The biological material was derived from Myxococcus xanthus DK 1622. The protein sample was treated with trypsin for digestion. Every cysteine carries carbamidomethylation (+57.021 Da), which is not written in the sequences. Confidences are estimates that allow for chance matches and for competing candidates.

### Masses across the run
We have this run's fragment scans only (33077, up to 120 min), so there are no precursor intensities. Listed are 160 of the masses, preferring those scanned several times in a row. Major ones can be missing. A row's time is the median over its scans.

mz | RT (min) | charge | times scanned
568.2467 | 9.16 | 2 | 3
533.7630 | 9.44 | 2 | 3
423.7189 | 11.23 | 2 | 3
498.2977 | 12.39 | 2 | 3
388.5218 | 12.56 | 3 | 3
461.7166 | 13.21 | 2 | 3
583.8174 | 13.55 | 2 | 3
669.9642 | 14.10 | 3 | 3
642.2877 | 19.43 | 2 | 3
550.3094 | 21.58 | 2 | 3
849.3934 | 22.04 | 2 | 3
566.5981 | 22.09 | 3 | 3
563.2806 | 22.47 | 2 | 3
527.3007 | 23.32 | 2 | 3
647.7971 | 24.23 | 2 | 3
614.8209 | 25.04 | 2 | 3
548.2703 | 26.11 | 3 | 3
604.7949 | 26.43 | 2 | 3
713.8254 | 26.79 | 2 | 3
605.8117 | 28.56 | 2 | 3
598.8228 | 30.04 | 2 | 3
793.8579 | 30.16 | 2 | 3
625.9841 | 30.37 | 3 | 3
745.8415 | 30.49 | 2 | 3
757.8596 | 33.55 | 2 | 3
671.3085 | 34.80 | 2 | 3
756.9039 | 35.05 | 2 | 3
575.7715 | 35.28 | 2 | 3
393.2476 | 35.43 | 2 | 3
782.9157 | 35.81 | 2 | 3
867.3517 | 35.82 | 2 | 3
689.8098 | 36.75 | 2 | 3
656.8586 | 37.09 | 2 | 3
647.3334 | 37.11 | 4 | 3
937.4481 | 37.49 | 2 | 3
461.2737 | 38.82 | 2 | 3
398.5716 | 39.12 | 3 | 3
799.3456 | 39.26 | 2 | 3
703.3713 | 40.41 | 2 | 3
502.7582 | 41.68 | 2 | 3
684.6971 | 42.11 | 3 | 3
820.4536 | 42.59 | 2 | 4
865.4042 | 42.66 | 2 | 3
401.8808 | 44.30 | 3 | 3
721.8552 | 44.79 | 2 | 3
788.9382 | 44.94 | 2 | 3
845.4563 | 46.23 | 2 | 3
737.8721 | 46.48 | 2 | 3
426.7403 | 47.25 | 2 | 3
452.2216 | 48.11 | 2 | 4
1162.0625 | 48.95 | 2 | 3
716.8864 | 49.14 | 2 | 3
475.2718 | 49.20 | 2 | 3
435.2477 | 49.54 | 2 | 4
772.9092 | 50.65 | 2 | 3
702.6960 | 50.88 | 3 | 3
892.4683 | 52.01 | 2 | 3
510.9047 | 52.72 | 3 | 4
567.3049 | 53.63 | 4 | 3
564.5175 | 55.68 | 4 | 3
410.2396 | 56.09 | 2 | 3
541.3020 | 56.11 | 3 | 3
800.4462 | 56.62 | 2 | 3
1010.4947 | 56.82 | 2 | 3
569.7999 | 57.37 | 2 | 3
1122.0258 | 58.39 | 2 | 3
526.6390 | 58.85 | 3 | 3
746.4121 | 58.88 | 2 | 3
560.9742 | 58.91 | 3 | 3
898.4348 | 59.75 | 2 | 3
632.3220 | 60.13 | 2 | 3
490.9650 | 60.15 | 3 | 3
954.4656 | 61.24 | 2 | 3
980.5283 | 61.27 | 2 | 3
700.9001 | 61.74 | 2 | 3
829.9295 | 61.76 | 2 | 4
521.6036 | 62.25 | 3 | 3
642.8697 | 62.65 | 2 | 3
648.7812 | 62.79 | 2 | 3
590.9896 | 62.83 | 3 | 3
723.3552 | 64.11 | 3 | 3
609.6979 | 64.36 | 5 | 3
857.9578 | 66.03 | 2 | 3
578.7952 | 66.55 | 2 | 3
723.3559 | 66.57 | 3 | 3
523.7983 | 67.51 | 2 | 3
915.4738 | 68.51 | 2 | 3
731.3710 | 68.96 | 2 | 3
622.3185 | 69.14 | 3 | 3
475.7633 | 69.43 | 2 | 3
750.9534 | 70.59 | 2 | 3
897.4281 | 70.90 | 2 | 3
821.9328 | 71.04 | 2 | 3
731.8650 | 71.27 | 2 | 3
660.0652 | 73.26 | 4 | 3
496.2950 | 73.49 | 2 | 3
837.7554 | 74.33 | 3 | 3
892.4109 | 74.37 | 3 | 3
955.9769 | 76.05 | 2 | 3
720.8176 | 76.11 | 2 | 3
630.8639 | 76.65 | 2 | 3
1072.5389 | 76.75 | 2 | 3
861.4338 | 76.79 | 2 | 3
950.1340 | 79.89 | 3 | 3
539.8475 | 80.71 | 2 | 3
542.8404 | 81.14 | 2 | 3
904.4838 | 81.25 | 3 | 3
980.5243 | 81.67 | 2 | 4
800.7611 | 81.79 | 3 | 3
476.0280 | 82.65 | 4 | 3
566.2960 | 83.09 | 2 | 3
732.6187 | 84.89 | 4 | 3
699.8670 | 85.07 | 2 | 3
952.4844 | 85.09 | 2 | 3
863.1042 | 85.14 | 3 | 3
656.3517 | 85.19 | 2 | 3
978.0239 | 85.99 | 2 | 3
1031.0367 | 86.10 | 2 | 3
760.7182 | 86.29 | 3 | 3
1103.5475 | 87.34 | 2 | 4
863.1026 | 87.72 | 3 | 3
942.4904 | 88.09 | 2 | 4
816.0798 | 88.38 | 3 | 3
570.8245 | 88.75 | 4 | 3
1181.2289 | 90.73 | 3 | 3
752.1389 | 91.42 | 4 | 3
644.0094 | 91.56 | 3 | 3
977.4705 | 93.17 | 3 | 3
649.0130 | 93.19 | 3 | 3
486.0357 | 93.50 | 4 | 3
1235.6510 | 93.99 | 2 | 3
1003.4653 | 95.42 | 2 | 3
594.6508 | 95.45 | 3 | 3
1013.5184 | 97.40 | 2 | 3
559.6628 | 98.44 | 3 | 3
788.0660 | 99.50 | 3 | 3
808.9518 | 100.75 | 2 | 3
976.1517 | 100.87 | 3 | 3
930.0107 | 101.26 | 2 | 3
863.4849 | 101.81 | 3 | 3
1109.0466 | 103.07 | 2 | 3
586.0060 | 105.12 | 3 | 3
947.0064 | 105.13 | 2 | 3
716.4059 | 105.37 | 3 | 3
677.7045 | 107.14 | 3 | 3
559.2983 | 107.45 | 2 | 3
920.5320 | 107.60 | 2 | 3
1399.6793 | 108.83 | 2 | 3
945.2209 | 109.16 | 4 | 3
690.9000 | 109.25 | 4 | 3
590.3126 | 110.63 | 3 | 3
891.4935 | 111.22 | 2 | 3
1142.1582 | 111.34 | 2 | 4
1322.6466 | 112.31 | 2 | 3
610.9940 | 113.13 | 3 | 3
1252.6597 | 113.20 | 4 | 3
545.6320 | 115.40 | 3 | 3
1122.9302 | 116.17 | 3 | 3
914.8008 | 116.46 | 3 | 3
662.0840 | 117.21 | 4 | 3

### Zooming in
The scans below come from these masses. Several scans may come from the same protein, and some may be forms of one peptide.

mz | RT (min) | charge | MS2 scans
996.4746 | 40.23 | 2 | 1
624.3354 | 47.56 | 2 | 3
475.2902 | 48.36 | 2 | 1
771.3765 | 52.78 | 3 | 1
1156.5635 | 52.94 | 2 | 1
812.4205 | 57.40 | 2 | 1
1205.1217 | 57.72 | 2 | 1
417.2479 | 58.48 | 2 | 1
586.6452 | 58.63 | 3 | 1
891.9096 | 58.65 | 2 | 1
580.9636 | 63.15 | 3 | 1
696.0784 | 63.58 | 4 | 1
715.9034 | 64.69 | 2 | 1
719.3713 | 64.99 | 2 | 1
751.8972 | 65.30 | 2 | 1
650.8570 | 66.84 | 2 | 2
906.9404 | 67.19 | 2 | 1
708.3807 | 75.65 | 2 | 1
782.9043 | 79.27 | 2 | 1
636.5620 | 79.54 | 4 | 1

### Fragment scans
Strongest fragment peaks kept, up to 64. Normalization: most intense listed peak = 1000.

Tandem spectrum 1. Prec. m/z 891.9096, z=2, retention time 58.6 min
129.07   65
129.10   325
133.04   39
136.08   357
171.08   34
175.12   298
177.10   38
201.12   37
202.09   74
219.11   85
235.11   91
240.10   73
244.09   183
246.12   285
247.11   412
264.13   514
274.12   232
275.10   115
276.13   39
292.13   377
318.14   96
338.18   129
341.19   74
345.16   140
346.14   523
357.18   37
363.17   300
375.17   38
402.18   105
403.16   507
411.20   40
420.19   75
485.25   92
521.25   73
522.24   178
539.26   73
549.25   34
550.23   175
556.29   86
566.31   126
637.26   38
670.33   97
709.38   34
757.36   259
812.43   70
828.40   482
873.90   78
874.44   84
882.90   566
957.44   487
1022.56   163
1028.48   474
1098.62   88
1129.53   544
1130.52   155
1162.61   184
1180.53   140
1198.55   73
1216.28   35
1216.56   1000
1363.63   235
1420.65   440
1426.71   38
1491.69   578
Fragment assignments:
| m/z | ion |
|---|---|
| 129.07 | int(AG) |
| 136.08 | Y immonium |
| 175.12 | y1 |
| 219.11 | int(AF) |
| 235.11 | int(YA) |
| 264.13 | a2 |
| 274.12 | b2-H2O |
| 275.10 | b2-NH3 |
| 276.13 | int(AGF) |
| 292.13 | b2 |
| 338.18 | y2 |
| 345.16 | b3-H2O |
| 346.14 | b3-NH3 |
| 363.17 | b3 |
| 402.18 | b4-H2O |
| 403.16 | b4-NH3 |
| 420.19 | b4 |
| 485.25 | y3 |
| 539.26 | y4-NH3 |
| 549.25 | b5-H2O |
| 550.23 | b5-NH3 |
| 556.29 | y4 |
| 637.26 | b6-NH3 |
| 670.33 | y5 |
| 757.36 | y6 |
| 828.40 | y7 |
| 882.90 | parent-H2O++ |
| 957.44 | y8 |
| 1028.48 | y9 |
| 1129.53 | y10 |
| 1198.55 | y11-H2O |
| 1216.56 | y11 |
| 1363.63 | y12 |
| 1420.65 | y13 |
| 1491.69 | y14 |
Candidates:
1. QYAGFSTAEASNAFYR - 0.99
From: methylmalonyl-CoA mutase (mutB, Q1DA39)

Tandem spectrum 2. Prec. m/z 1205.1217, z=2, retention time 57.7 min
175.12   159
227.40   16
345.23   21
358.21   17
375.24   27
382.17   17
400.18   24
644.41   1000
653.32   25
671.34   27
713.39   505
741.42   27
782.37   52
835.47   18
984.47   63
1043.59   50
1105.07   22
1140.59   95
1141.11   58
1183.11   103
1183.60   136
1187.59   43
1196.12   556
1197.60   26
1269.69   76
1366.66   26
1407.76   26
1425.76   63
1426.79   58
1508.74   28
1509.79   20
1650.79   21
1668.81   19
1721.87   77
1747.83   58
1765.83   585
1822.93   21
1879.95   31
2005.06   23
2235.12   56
Fragment assignments:
| m/z | ion |
|---|---|
| 175.12 | y1 |
| 358.21 | y3-NH3 |
| 375.24 | y3 |
| 382.17 | b5-H2O |
| 400.18 | b5 |
| 644.41 | y6 |
| 653.32 | b8-H2O |
| 671.34 | b8 |
| 713.39 | y13++ |
| 741.42 | y7-H2O |
| 984.47 | b11 |
| 1043.59 | y10 |
| 1105.07 | y22++ |
| 1140.59 | y23++ |
| 1196.12 | parent-H2O++ |
| 1269.69 | y12 |
| 1366.66 | b14 |
| 1407.76 | y13-H2O |
| 1425.76 | y13 |
| 1650.79 | b17 |
| 1721.87 | y16-NH3 |
| 1747.83 | b18-H2O |
| 1765.83 | b18 |
| 1822.93 | y17-NH3 |
| 1879.95 | y18-NH3 |
| 2235.12 | b23 |
Candidates:
1. EAGAALGTPTDRPEVQGDGVLSIR - 0.90
From: Lipoprotein (MXAN_1426, Q1DCE0)

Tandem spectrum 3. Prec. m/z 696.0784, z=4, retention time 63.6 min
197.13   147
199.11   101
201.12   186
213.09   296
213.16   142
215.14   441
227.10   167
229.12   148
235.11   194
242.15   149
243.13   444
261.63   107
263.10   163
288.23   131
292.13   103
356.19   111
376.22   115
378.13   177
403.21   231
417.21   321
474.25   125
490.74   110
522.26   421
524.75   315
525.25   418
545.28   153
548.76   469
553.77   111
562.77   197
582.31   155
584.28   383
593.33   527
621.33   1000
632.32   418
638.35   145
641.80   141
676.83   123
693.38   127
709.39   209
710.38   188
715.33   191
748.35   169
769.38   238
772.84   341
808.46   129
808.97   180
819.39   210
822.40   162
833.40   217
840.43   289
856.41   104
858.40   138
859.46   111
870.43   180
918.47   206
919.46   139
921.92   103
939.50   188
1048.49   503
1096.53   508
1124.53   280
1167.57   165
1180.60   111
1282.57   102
Fragment assignments:
| m/z | ion |
|---|---|
| 197.13 | int(VP) |
| 199.11 | int(PE-CO) |
| 213.09 | int(PD) |
| 227.10 | int(PE) |
| 229.12 | y4-NH3++ |
| 235.11 | int(FS) |
| 261.63 | b4++ |
| 263.10 | int(DF) |
| 292.13 | int(FSG) |
| 378.13 | int(DFD) |
| 403.21 | y3 |
| 417.21 | b7++ |
| 474.25 | y4 |
| 490.74 | b8++ |
| 522.26 | b4 |
| 525.25 | b9-H2O++ |
| 545.28 | y5 |
| 548.76 | y10++ |
| 553.77 | b10-H2O++ |
| 562.77 | b10++ |
| 584.28 | y11++ |
| 593.33 | a5 |
| 621.33 | b5 |
| 632.32 | y6 |
| 641.80 | y12++ |
| 676.83 | b12++ |
| 715.33 | y13++ |
| 769.38 | y7 |
| 772.84 | y14++ |
| 833.40 | b7 |
| 870.43 | y8 |
| 1096.53 | y10 |
| 1124.53 | b10 |
| 1167.57 | y11 |
| 1282.57 | y12 |
Candidates:
1. MRPHVPDFSGIDFDAPETHSAAPMR - 0.99
From: methylmalonyl-CoA mutase (mutB, Q1DA39)

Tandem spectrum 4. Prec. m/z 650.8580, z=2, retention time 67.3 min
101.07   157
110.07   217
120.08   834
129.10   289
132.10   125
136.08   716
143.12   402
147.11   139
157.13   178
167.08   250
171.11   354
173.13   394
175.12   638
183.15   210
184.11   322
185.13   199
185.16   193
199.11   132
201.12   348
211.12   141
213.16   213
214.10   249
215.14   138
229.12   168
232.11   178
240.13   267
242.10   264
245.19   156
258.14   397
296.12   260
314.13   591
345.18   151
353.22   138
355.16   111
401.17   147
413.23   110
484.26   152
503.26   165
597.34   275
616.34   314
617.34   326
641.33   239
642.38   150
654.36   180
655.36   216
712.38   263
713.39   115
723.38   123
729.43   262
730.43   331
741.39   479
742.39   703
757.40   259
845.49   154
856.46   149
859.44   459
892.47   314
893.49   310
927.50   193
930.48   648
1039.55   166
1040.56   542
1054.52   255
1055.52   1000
Fragment assignments:
| m/z | ion |
|---|---|
| 110.07 | H immonium |
| 120.08 | F immonium |
| 143.12 | a2 |
| 171.11 | b2 |
| 175.12 | y1 |
| 240.13 | b3-H2O |
| 258.14 | b3 |
| 353.22 | b4-H2O |
| 413.23 | y3 |
| 484.26 | y4 |
| 597.34 | y5 |
| 712.38 | y6 |
| 859.44 | y7 |
| 930.48 | y8 |
Candidates:
1. GLSIAFDLATHR - 0.90
From: methylmalonyl-CoA mutase (mutB, Q1DA39)
Likely interfering peptide: QMFYIIEQAR, charge 2, m/z 649.83; its peaks: y4 503.26, y5 616.34, y6 729.43, y8 1039.55

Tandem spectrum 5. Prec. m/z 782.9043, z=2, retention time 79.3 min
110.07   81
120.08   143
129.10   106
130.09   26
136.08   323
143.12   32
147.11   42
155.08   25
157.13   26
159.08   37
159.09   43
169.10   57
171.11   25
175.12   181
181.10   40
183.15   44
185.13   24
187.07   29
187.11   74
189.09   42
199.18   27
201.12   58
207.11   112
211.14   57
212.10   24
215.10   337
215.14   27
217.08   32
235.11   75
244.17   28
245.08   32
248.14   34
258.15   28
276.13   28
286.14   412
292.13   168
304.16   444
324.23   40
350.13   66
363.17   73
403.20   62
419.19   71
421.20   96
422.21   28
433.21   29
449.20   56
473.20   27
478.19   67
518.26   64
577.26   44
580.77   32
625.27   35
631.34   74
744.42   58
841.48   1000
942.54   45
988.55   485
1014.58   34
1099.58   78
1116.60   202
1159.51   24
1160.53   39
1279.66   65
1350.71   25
Fragment assignments:
| m/z | ion |
|---|---|
| 120.08 | F immonium |
| 136.08 | Y immonium |
| 159.08 | int(DA-CO) |
| 175.12 | y1 |
| 183.15 | int(PI-CO) |
| 187.07 | int(DA) |
| 187.11 | a2 |
| 207.11 | int(AY-CO) |
| 211.14 | int(PI) |
| 215.10 | b2 |
| 217.08 | int(DE-CO) |
| 235.11 | int(AY) |
| 245.08 | int(DE) |
| 248.14 | int(QF-CO) |
| 258.15 | a3 |
| 276.13 | int(QF) |
| 286.14 | b3 |
| 292.13 | int(YQ) |
| 304.16 | y2 |
| 324.23 | int(PII) |
| 350.13 | int(DAY) |
| 363.17 | int(AYQ) |
| 419.19 | y3 |
| 449.20 | b4 |
| 478.19 | int(DAYQ) |
| 518.26 | y4 |
| 577.26 | b5 |
| 631.34 | y5 |
| 841.48 | y7 |
| 988.55 | y8 |
| 1099.58 | y9-NH3 |
| 1116.60 | y9 |
| 1279.66 | y10 |
| 1350.71 | y11 |
Candidates:
1. VDAYQFPIIVDER - 0.99
From: Uncharacterized protein (MXAN_3158, Q1D7L2)

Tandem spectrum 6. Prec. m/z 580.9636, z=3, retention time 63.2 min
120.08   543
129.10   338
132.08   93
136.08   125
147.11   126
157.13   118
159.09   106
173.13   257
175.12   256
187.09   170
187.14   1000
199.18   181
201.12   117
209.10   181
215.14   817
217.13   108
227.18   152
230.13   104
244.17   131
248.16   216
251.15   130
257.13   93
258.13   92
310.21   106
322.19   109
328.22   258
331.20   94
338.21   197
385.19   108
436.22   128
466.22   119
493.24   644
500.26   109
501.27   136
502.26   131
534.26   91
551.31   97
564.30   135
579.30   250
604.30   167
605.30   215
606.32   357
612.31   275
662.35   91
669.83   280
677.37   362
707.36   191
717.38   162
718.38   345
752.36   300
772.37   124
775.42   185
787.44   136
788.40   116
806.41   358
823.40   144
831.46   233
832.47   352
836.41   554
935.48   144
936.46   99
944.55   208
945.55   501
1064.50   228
Fragment assignments:
| m/z | ion |
|---|---|
| 129.10 | y1-H2O |
| 147.11 | y1 |
| 159.09 | W immonium |
| 230.13 | a2 |
| 248.16 | y2 |
| 258.13 | b2 |
| 322.19 | int(AHI) |
| 436.22 | y4 |
| 466.22 | b4 |
| 493.24 | y5 |
| 551.31 | a5 |
| 579.30 | b5 |
| 677.37 | y7 |
| 707.36 | b6 |
| 788.40 | y8-H2O |
| 806.41 | y8 |
| 836.41 | b7 |
| 935.48 | b8 |
Candidates:
1. AWAHIQEVEALGGMTK - 0.99
From: methylmalonyl-CoA mutase (mutB, Q1DA39)

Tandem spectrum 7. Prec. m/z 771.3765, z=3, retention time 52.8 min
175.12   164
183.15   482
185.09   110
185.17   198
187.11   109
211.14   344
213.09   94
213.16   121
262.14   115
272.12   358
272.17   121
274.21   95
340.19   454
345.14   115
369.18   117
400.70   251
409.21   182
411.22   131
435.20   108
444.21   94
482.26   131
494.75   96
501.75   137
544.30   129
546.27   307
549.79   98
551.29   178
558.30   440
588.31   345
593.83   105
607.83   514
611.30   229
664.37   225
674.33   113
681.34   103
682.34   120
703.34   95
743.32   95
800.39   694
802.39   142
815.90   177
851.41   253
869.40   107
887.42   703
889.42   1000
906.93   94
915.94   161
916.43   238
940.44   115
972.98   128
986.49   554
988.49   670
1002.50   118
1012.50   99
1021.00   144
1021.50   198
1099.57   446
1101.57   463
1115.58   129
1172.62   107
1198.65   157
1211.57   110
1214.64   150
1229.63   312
Fragment assignments:
| m/z | ion |
|---|---|
| 262.14 | y2 |
| 272.12 | b3 |
| 340.19 | int(PLE) |
| 345.14 | int(TDQ) |
| 369.18 | b4 |
| 409.21 | y3 |
| 411.22 | int(PLEA) |
| 482.26 | b5 |
| 494.75 | y8++ |
| 546.27 | y4 |
| 551.29 | y9++ |
| 611.30 | b6 |
| 674.33 | y5 |
| 682.34 | b7 |
| 802.39 | y6 |
| 815.90 | y15++ |
| 851.41 | y16++ |
| 889.42 | y7 |
| 906.93 | y17-H2O++ |
| 915.94 | y17++ |
| 916.43 | y17++ M+1 |
| 988.49 | y8 |
| 1021.00 | y19++ |
| 1021.50 | y19++ M+1 |
| 1101.57 | y9 |
| 1172.62 | y10 |
| 1229.63 | y11 |
Candidates:
1. VGDPLEAGTDQGALVSQQHFDK - 0.99
From: 2-aminomuconic semialdehyde dehydrogenase (MXAN_0921, Q1DDU1)

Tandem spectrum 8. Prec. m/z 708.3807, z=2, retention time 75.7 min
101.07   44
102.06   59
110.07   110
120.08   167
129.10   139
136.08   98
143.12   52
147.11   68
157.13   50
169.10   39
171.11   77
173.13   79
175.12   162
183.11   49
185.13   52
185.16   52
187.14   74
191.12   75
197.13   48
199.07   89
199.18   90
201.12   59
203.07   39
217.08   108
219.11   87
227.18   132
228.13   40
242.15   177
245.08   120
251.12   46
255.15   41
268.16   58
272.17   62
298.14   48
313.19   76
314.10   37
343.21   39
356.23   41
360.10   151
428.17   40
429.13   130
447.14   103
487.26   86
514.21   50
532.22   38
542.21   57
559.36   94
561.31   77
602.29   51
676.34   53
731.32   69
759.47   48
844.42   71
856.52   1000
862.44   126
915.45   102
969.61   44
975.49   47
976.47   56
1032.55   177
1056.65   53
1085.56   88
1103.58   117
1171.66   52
Fragment assignments:
| m/z | ion |
|---|---|
| 101.07 | a2 |
| 120.08 | F immonium |
| 175.12 | y1 |
| 242.15 | b3 |
| 255.15 | y2-NH3 |
| 272.17 | y2 |
| 313.19 | b4 |
| 343.21 | y3 |
| 561.31 | y5 |
| 676.34 | y6 |
| 862.44 | y8 |
| 1032.55 | y10 |
| 1103.58 | y11 |
Candidates:
1. AGLAAGLSVDAFAPR - 0.90
From: methylmalonyl-CoA mutase (mutB, Q1DA39)

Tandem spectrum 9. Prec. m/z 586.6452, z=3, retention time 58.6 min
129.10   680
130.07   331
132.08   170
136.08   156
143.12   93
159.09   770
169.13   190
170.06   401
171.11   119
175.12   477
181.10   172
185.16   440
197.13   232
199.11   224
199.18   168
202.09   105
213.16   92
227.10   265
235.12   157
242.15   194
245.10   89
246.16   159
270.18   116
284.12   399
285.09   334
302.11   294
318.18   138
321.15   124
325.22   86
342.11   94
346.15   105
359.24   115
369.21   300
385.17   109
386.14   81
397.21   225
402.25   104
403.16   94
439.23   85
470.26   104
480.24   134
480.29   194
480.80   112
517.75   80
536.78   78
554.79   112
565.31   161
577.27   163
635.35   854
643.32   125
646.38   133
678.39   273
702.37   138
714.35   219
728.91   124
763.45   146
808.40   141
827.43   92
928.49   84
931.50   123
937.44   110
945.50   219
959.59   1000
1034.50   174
Fragment assignments:
| m/z | ion |
|---|---|
| 136.08 | Y immonium |
| 159.09 | W immonium |
| 175.12 | y1 |
| 284.12 | int(PEG) |
| 302.11 | b2 |
| 318.18 | y5++ |
| 325.22 | int(PVK) |
| 385.17 | int(TPEG) |
| 397.21 | int(PEGI) |
| 403.16 | b3 |
| 439.23 | y3 |
| 480.29 | y8++ |
| 635.35 | y5 |
| 678.39 | y12++ |
| 728.91 | y13++ |
| 763.45 | y6 |
Candidates:
1. WDTPEGIPVKPVYTR - 0.99
From: methylmalonyl-CoA mutase (mutB, Q1DA39)

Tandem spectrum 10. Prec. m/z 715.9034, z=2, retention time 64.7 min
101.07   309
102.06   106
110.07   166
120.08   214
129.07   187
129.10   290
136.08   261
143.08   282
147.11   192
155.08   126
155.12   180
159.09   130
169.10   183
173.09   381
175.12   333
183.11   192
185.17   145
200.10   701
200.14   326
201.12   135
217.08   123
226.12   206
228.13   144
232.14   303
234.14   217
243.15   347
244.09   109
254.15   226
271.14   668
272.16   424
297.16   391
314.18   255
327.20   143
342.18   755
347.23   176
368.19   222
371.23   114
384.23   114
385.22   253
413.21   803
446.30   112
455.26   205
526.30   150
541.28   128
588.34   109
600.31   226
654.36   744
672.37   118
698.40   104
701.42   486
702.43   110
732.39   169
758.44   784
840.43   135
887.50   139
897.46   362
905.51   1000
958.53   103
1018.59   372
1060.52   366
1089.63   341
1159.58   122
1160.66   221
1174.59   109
Fragment assignments:
| m/z | ion |
|---|---|
| 101.07 | int(AG-CO) |
| 120.08 | F immonium |
| 129.07 | int(AG) |
| 129.10 | y1-H2O |
| 143.08 | b2 |
| 147.11 | y1 |
| 155.08 | int(GP) |
| 183.11 | int(TV-H2O) |
| 200.10 | b3 |
| 201.12 | int(TV) |
| 234.14 | y2 |
| 243.15 | a4 |
| 271.14 | b4 |
| 314.18 | a5 |
| 327.20 | int(AAAI) |
| 342.18 | b5 |
| 347.23 | y3 |
| 371.23 | int(GTVI) |
| 385.22 | a6 |
| 413.21 | b6 |
| 446.30 | y4 |
| 526.30 | b7 |
| 701.42 | y7 |
| 758.44 | y8 |
| 887.50 | y9-H2O |
| 905.51 | y9 |
| 1018.59 | y10 |
| 1089.63 | y11 |
| 1160.66 | y12 |
Candidates:
1. AAGAAAIFGPGTVISK - 0.99
From: methylmalonyl-CoA mutase (mutB, Q1DA39)

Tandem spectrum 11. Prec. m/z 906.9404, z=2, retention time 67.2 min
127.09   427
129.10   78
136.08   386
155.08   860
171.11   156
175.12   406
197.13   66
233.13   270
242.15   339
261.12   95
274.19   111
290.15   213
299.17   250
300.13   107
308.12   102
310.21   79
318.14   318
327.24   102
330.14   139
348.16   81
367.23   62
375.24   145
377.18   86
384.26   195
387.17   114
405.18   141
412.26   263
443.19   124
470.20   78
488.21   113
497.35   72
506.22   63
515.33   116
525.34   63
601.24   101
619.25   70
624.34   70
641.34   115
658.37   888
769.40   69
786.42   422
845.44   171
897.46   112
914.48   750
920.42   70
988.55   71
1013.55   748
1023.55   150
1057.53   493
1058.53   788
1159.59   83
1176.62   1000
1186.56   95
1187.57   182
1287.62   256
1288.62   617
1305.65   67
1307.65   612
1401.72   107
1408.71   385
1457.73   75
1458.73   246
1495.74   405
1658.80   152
Fragment assignments:
| m/z | ion |
|---|---|
| 127.09 | a2 |
| 136.08 | Y immonium |
| 155.08 | b2 |
| 175.12 | y1 |
| 233.13 | int(PY-CO) |
| 261.12 | int(PY) |
| 274.19 | y2 |
| 290.15 | a3 |
| 300.13 | b3-H2O |
| 318.14 | b3 |
| 330.14 | int(PYS-H2O) |
| 348.16 | int(PYS) |
| 375.24 | y3 |
| 377.18 | a4 |
| 387.17 | b4-H2O |
| 405.18 | b4 |
| 488.21 | b5-H2O |
| 506.22 | b5 |
| 619.25 | b6-H2O |
| 641.34 | y5-NH3 |
| 658.37 | y5 |
| 769.40 | y6-NH3 |
| 786.42 | y6 |
| 897.46 | y7-NH3 |
| 914.48 | y7 |
| 1013.55 | y8 |
| 1159.59 | y9-NH3 |
| 1176.62 | y9 |
| 1307.65 | y10 |
| 1408.71 | y11 |
| 1495.74 | y12 |
| 1658.80 | y13 |
Candidates:
1. GPYSTMYVQQPWTVR - 0.99
From: methylmalonyl-CoA mutase (mutB, Q1DA39)
Likely interfering peptide: IGALGITEPDAGSDVAGLR, charge 2, m/z 906.48; its peaks: b2 171.11, b3 242.15, b5 412.26, y5 515.33, b6 525.34, y9 845.44, y11 1057.53, y12 1186.56, y13 1287.62, y15 1457.73

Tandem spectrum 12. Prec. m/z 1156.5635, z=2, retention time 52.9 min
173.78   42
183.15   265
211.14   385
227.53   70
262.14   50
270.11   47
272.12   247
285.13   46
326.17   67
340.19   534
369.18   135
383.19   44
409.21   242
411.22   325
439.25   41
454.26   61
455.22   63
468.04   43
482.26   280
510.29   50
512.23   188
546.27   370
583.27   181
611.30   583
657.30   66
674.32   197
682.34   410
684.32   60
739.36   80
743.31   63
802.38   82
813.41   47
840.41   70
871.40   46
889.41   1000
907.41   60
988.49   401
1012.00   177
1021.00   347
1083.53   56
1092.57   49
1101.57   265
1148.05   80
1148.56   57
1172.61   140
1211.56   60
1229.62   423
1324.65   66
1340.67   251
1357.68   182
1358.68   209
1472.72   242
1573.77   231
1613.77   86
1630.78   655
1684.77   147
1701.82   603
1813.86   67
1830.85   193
The same neutral mass as scan 7, at another charge and at about the same time. The peaks in common include that scan's y5, y6, y7, y8, y9, y10, y11 and y19++.
Fragment assignments:
| m/z | ion |
|---|---|
| 183.15 | int(PL-CO) |
| 211.14 | int(PL) |
| 262.14 | y2 |
| 270.11 | int(GDP) |
| 272.12 | b3 |
| 285.13 | int(HF) |
| 326.17 | int(DPL) |
| 340.19 | int(PLE) |
| 369.18 | b4 |
| 383.19 | int(GDPL) |
| 409.21 | y3 |
| 411.22 | int(PLEA) |
| 454.26 | a5 |
| 455.22 | int(DPLE) |
| 482.26 | b5 |
| 546.27 | y4 |
| 611.30 | b6 |
| 657.30 | y5-NH3 |
| 674.32 | y5 |
| 682.34 | b7 |
| 739.36 | b8 |
| 802.38 | y6 |
| 840.41 | b9 |
| 871.40 | y7-H2O |
| 889.41 | y7 |
| 907.41 | y17-NH3++ |
| 988.49 | y8 |
| 1012.00 | y19-H2O++ |
| 1021.00 | y19++ |
| 1083.53 | b21++ |
| 1101.57 | y9 |
| 1148.05 | parent-NH3++ |
| 1172.61 | y10 |
| 1211.56 | b13 |
| 1229.62 | y11 |
| 1324.65 | b14 |
| 1340.67 | y12-NH3 |
| 1357.68 | y12 |
| 1358.68 | y12 M+1 |
| 1472.72 | y13 |
| 1573.77 | y14 |
| 1613.77 | y15-NH3 |
| 1630.78 | y15 |
| 1684.77 | y16-NH3 |
| 1701.82 | y16 |
| 1813.86 | y17-NH3 |
| 1830.85 | y17 |
Candidates:
1. VGDPLEAGTDQGALVSQQHFDK - 0.99
From: 2-aminomuconic semialdehyde dehydrogenase (MXAN_0921, Q1DDU1)

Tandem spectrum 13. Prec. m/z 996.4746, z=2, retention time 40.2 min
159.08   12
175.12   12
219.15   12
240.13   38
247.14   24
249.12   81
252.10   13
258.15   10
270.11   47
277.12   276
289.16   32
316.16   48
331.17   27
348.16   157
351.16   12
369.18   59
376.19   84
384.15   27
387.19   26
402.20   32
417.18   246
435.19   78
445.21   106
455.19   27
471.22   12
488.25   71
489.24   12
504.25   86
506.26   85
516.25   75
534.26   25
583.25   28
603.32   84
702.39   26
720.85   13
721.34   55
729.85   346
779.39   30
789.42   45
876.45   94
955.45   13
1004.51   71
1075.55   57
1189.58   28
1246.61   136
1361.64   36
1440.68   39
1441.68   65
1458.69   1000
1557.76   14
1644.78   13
Fragment assignments:
| m/z | ion |
|---|---|
| 159.08 | int(AS) |
| 175.12 | y1 |
| 240.13 | int(ASV-H2O) |
| 249.12 | a2 |
| 258.15 | int(ASV) |
| 270.11 | int(PDG) |
| 277.12 | b2 |
| 289.16 | y3 |
| 348.16 | b3 |
| 369.18 | int(VPDG) |
| 376.19 | y4 |
| 384.15 | int(PDGN) |
| 417.18 | b4-H2O |
| 435.19 | b4 |
| 455.19 | int(PDGNA) |
| 504.25 | y5 |
| 506.26 | a5 |
| 516.25 | b5-H2O |
| 534.26 | b5 |
| 583.25 | int(PDGNAQ) |
| 603.32 | y6 |
| 702.39 | y7 |
| 720.85 | y15-H2O++ |
| 721.34 | y15-NH3++ |
| 729.85 | y15++ |
| 779.39 | y16++ |
| 789.42 | y8 |
| 876.45 | y9 |
| 1004.51 | y10 |
| 1075.55 | y11 |
| 1189.58 | y12 |
| 1246.61 | y13 |
| 1361.64 | y14 |
| 1440.68 | y15-H2O |
| 1441.68 | y15-H2O M+1 |
| 1458.69 | y15 |
| 1557.76 | y16 |
| 1644.78 | y17 |
Candidates:
1. FEASVPDGNAQSSVVQSGGR - 0.99
From: Lipoprotein (MXAN_1426, Q1DCE0)

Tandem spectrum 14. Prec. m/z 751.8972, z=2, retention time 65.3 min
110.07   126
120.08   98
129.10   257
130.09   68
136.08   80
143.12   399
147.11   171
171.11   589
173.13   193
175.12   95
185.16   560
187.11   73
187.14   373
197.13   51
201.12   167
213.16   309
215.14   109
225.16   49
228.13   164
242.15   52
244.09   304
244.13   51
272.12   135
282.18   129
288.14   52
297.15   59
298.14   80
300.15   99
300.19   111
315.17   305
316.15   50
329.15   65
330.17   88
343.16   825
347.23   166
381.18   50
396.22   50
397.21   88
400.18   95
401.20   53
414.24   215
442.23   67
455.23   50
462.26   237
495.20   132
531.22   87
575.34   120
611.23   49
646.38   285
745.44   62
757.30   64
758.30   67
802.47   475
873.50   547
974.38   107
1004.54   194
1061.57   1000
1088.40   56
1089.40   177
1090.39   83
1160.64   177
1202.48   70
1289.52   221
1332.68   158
Fragment assignments:
| m/z | ion |
|---|---|
| 129.10 | y1-H2O |
| 130.09 | y1-NH3 |
| 143.12 | a2 |
| 147.11 | y1 |
| 171.11 | b2 |
| 173.13 | int(SI-CO) |
| 201.12 | int(SI) |
| 228.13 | b3 |
| 244.09 | int(AGD) |
| 272.12 | int(GDV) |
| 288.14 | int(VGM) |
| 298.14 | int(IDS-H2O) |
| 300.15 | int(AID) |
| 315.17 | a4 |
| 316.15 | int(IDS) |
| 329.15 | int(GDVG) |
| 343.16 | b4 |
| 347.23 | y3 |
| 414.24 | a5 |
| 442.23 | b5 |
| 462.26 | y4 |
| 575.34 | y5 |
| 646.38 | y6 |
| 745.44 | y7 |
| 802.47 | y8 |
| 873.50 | y9 |
| 1004.54 | y10 |
| 1061.57 | y11 |
| 1160.64 | y12 |
| 1332.68 | y14 |
Candidates:
1. VAGDVGMAGVAIDSIK - 0.99
From: methylmalonyl-CoA mutase (mutB, Q1DA39)

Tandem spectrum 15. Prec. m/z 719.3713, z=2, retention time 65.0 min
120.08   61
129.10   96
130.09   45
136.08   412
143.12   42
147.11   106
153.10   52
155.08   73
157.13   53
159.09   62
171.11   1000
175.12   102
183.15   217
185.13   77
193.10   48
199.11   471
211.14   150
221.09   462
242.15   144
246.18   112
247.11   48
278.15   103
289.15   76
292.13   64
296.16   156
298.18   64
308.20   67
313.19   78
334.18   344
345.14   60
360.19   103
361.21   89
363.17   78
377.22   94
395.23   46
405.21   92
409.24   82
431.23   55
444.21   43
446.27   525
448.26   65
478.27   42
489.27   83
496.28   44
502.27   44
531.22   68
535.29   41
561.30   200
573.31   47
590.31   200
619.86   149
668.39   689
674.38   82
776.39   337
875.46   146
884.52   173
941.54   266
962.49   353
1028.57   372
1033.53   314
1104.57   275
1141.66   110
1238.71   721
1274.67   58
Fragment assignments:
| m/z | ion |
|---|---|
| 129.10 | y1-H2O |
| 130.09 | y1-NH3 |
| 136.08 | Y immonium |
| 147.11 | y1 |
| 159.09 | W immonium |
| 193.10 | a2 |
| 221.09 | b2 |
| 242.15 | int(GLA) |
| 246.18 | y2 |
| 313.19 | int(GLAA) |
| 334.18 | b3 |
| 345.14 | int(TQD) |
| 361.21 | y3 |
| 377.22 | a4 |
| 405.21 | b4 |
| 444.21 | int(TQDV) |
| 489.27 | y4 |
| 531.22 | int(WTQD) |
| 590.31 | y5 |
| 776.39 | y6 |
| 875.46 | y7 |
| 962.49 | y8 |
| 1033.53 | y9 |
| 1104.57 | y10 |
| 1274.67 | y12 |
Candidates:
1. YGLAASVWTQDVK - 0.99
From: 2-aminomuconic semialdehyde dehydrogenase (MXAN_0921, Q1DDU1)
Likely interfering peptide: TPPLSGPILDGITR, charge 2, m/z 718.91; its peaks: y1 175.12, b2 199.11, b3 296.16, b4 409.24, y4 446.27, b5 496.28, y5 561.30, y6 674.38, y8 884.52, y9 941.54, y10 1028.57, y11 1141.66, y12 1238.71

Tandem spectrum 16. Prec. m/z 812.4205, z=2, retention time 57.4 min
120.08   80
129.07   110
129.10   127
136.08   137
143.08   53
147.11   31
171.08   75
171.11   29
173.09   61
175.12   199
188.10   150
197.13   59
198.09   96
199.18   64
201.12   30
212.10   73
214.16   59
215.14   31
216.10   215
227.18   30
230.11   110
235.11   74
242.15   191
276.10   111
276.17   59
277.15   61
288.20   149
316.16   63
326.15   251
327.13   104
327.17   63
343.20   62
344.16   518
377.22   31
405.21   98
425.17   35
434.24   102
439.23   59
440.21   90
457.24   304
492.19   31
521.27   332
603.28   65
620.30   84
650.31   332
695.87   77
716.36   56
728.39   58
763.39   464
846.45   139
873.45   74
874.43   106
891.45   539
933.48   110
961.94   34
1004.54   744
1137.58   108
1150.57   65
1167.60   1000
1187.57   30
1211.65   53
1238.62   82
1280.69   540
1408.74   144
Fragment assignments:
| m/z | ion |
|---|---|
| 136.08 | Y immonium |
| 175.12 | y1 |
| 188.10 | a2 |
| 198.09 | b2-H2O |
| 212.10 | int(TQ-H2O) |
| 214.16 | int(QL-CO) |
| 216.10 | b2 |
| 230.11 | int(TQ) |
| 242.15 | int(QL) |
| 276.17 | y2 |
| 277.15 | int(LY) |
| 326.15 | b3-H2O |
| 327.13 | b3-NH3 |
| 343.20 | int(TQL) |
| 344.16 | b3 |
| 377.22 | y3 |
| 405.21 | int(QLY) |
| 434.24 | y4 |
| 439.23 | b4-H2O |
| 440.21 | b4-NH3 |
| 457.24 | b4 |
| 521.27 | y5 |
| 603.28 | b5-NH3 |
| 620.30 | b5 |
| 650.31 | y6 |
| 695.87 | y12-H2O++ |
| 716.36 | b6-NH3 |
| 763.39 | y7 |
| 873.45 | y8-H2O |
| 874.43 | y8-NH3 |
| 891.45 | y8 |
| 1004.54 | y9 |
| 1150.57 | y10-NH3 |
| 1167.60 | y10 |
| 1280.69 | y11 |
| 1408.74 | y12 |
Candidates:
1. NTQLYLQLESGTTR - 0.99
From: methylmalonyl-CoA mutase (mutB, Q1DA39)
Likely interfering peptide: VDTATGFSPVGTVSMR, charge 2, m/z 812.90; its peaks: y8 846.45, y9 933.48, y11 1137.58, y12 1238.62

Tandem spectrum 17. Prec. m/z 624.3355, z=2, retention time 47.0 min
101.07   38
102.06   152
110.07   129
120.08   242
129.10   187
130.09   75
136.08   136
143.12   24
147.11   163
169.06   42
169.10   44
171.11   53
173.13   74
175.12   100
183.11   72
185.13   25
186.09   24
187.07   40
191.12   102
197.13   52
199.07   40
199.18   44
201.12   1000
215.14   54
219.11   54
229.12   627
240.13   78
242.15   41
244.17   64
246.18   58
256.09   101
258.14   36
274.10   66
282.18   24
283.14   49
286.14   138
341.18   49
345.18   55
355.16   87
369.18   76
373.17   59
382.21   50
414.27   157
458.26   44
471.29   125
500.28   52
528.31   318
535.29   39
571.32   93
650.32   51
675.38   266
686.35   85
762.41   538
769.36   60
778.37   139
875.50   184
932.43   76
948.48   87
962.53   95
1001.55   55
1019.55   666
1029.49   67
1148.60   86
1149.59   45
Fragment assignments:
| m/z | ion |
|---|---|
| 102.06 | E immonium |
| 120.08 | F immonium |
| 129.10 | y1-H2O |
| 130.09 | y1-NH3 |
| 143.12 | int(AV-CO) |
| 147.11 | y1 |
| 169.06 | int(EG-H2O) |
| 169.10 | int(PA) |
| 171.11 | int(AV) |
| 187.07 | int(EG) |
| 201.12 | a2 |
| 229.12 | b2 |
| 246.18 | y2 |
| 256.09 | int(EGS-H2O) |
| 258.14 | a3 |
| 274.10 | int(EGS) |
| 283.14 | int(GGPA) |
| 286.14 | b3 |
| 345.18 | a4 |
| 355.16 | b4-H2O |
| 373.17 | b4 |
| 414.27 | y4 |
| 471.29 | y5 |
| 528.31 | y6 |
| 675.38 | y7 |
| 762.41 | y8 |
| 875.50 | y9 |
| 962.53 | y10 |
| 1001.55 | y11-H2O |
| 1019.55 | y11 |
| 1148.60 | y12 |
Candidates:
1. VEGSLSFGGPAVK - 0.99
From: Lipoprotein (MXAN_1426, Q1DCE0)
Likely interfering peptide: LSVGIGADYQPK, charge 2, m/z 624.34; its peaks: y2 244.17, y4 535.29, y5 650.32, y7 778.37, y9 948.48

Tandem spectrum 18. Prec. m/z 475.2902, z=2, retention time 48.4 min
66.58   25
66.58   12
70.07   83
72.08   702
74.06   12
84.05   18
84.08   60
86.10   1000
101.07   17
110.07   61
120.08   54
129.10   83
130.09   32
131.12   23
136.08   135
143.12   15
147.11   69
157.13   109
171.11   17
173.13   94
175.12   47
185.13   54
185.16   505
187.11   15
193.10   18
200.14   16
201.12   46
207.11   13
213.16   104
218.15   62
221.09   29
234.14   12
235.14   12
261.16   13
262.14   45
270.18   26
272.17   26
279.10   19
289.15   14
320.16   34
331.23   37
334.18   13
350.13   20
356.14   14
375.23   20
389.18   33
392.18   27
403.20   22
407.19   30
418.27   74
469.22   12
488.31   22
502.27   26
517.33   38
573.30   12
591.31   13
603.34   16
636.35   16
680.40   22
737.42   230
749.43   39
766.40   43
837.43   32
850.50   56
Fragment assignments:
| m/z | ion |
|---|---|
| 72.08 | V immonium |
| 84.08 | K-NH3 immonium |
| 86.10 | L/I immonium |
| 129.10 | y1-H2O |
| 130.09 | y1-NH3 |
| 136.08 | Y immonium |
| 143.12 | int(LG-CO) |
| 147.11 | y1 |
| 157.13 | int(LA-CO) |
| 171.11 | int(LG) |
| 185.13 | int(LA) |
| 185.16 | a2 |
| 187.11 | int(VS) |
| 193.10 | int(GY-CO) |
| 200.14 | y2-H2O |
| 201.12 | y2-NH3 |
| 213.16 | b2 |
| 218.15 | y2 |
| 221.09 | int(GY) |
| 270.18 | b3 |
| 320.16 | int(GYV) |
| 331.23 | y3 |
| 334.18 | int(LGY) |
| 407.19 | int(GYVS) |
| 418.27 | y4 |
| 517.33 | y5 |
| 680.40 | y6 |
| 737.42 | y7 |
| 850.50 | y8 |
Candidates:
1. VLGYVSLAK - 0.99
From: 2-aminomuconic semialdehyde dehydrogenase (MXAN_0921, Q1DDU1)

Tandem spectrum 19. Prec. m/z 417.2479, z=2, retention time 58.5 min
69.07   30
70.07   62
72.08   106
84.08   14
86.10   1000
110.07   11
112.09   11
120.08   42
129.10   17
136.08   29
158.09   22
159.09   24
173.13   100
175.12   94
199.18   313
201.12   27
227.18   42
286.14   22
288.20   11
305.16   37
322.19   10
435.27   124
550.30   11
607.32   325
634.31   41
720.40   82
Fragment assignments:
| m/z | ion |
|---|---|
| 86.10 | L/I immonium |
| 112.09 | R-NH3 immonium |
| 120.08 | F immonium |
| 158.09 | y1-NH3 |
| 175.12 | y1 |
| 199.18 | a2 |
| 227.18 | b2 |
| 286.14 | int(IGD) |
| 305.16 | y2-NH3 |
| 322.19 | y2 |
| 435.27 | y3 |
| 550.30 | y4 |
| 607.32 | y5 |
| 720.40 | y6 |
Candidates:
1. IIGDIFR - 0.99
From: methylmalonyl-CoA mutase (mutB, Q1DA39)

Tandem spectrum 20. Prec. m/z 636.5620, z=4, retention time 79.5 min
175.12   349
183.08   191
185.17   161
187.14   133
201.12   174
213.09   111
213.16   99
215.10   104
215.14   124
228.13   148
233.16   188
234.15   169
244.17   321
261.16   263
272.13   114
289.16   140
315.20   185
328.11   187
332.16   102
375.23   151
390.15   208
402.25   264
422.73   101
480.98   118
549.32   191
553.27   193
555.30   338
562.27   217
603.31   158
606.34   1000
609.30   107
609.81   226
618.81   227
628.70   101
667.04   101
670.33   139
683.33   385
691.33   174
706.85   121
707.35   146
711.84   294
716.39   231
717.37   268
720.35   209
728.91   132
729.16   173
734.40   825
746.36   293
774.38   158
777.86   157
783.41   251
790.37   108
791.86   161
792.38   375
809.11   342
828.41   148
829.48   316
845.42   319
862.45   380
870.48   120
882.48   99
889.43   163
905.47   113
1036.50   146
Fragment assignments:
| m/z | ion |
|---|---|
| 175.12 | y1 |
| 201.12 | int(SL) |
| 228.13 | int(VQ) |
| 233.16 | int(FL-CO) |
| 261.16 | int(FL) |
| 272.13 | y2-NH3 |
| 289.16 | y2 |
| 402.25 | y3 |
| 549.32 | y4 |
| 553.27 | b9-H2O++ |
| 562.27 | b9++ |
| 606.34 | y5 |
| 609.81 | b10-H2O++ |
| 618.81 | b10++ |
| 683.33 | b11++ |
| 711.84 | b12++ |
| 717.37 | y6-NH3 |
| 734.40 | y6 |
| 790.37 | b6 |
| 791.86 | b13++ |
| 845.42 | y7-NH3 |
| 862.45 | y7 |
| 889.43 | b7 |
| 1036.50 | b8 |
Candidates:
1. WTHDLHVFSLEGCVQQGFLNR - 0.99
From: Uncharacterized protein (MXAN_3158, Q1D7L2)

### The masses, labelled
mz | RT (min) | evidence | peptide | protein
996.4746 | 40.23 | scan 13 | FEASVPDGNAQSSVVQSGGR | Lipoprotein (Q1DCE0)
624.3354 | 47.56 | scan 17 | VEGSLSFGGPAVK | Lipoprotein (Q1DCE0)
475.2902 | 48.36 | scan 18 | VLGYVSLAK | 2-aminomuconic semialdehyde dehydrogenase (Q1DDU1)
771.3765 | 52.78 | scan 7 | VGDPLEAGTDQGALVSQQHFDK | 2-aminomuconic semialdehyde dehydrogenase (Q1DDU1)
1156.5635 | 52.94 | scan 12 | VGDPLEAGTDQGALVSQQHFDK | 2-aminomuconic semialdehyde dehydrogenase (Q1DDU1)
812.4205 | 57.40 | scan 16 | NTQLYLQLESGTTR | mutB
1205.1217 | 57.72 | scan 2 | EAGAALGTPTDRPEVQGDGVLSIR | Lipoprotein (Q1DCE0)
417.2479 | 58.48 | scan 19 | IIGDIFR | mutB
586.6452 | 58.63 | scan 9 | WDTPEGIPVKPVYTR | mutB
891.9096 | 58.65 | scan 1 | QYAGFSTAEASNAFYR | mutB
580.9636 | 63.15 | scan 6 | AWAHIQEVEALGGMTK | mutB
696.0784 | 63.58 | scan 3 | MRPHVPDFSGIDFDAPETHSAAPMR | mutB
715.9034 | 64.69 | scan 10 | AAGAAAIFGPGTVISK | mutB
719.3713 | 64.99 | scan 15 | YGLAASVWTQDVK | 2-aminomuconic semialdehyde dehydrogenase (Q1DDU1)
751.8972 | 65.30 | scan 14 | VAGDVGMAGVAIDSIK | mutB
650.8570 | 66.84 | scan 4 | GLSIAFDLATHR | mutB
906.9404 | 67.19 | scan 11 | GPYSTMYVQQPWTVR | mutB
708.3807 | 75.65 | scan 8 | AGLAAGLSVDAFAPR | mutB
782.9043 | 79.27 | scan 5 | VDAYQFPIIVDER | Uncharacterized protein (Q1D7L2)
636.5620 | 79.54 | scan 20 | WTHDLHVFSLEGCVQQGFLNR | Uncharacterized protein (Q1D7L2)

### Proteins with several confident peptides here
- Scans 1, 3, 4, 6, 8, 9, 10, 11, 14, 16 and 19: 11 peptides of methylmalonyl-CoA mutase (mutB, Q1DA39). These scans cover residues 1-25, 42-56, 77-107, 116-127, 136-151, 224-230, 273-287, 389-402, 424-439 and 698-713 of its 730 residues.
- Scans 2, 13 and 17: 3 peptides of Lipoprotein (MXAN_1426, Q1DCE0). These scans cover residues 44-80 and 87-106 of its 251 residues.
- Scans 5 and 20: 2 peptides of Uncharacterized protein (MXAN_3158, Q1D7L2). These scans cover residues 178-190 and 273-293 of its 332 residues.
- Scans 7, 12, 15 and 18: 3 peptides of 2-aminomuconic semialdehyde dehydrogenase (MXAN_0921, Q1DDU1). These scans cover residues 311-341 and 410-422 of its 480 residues.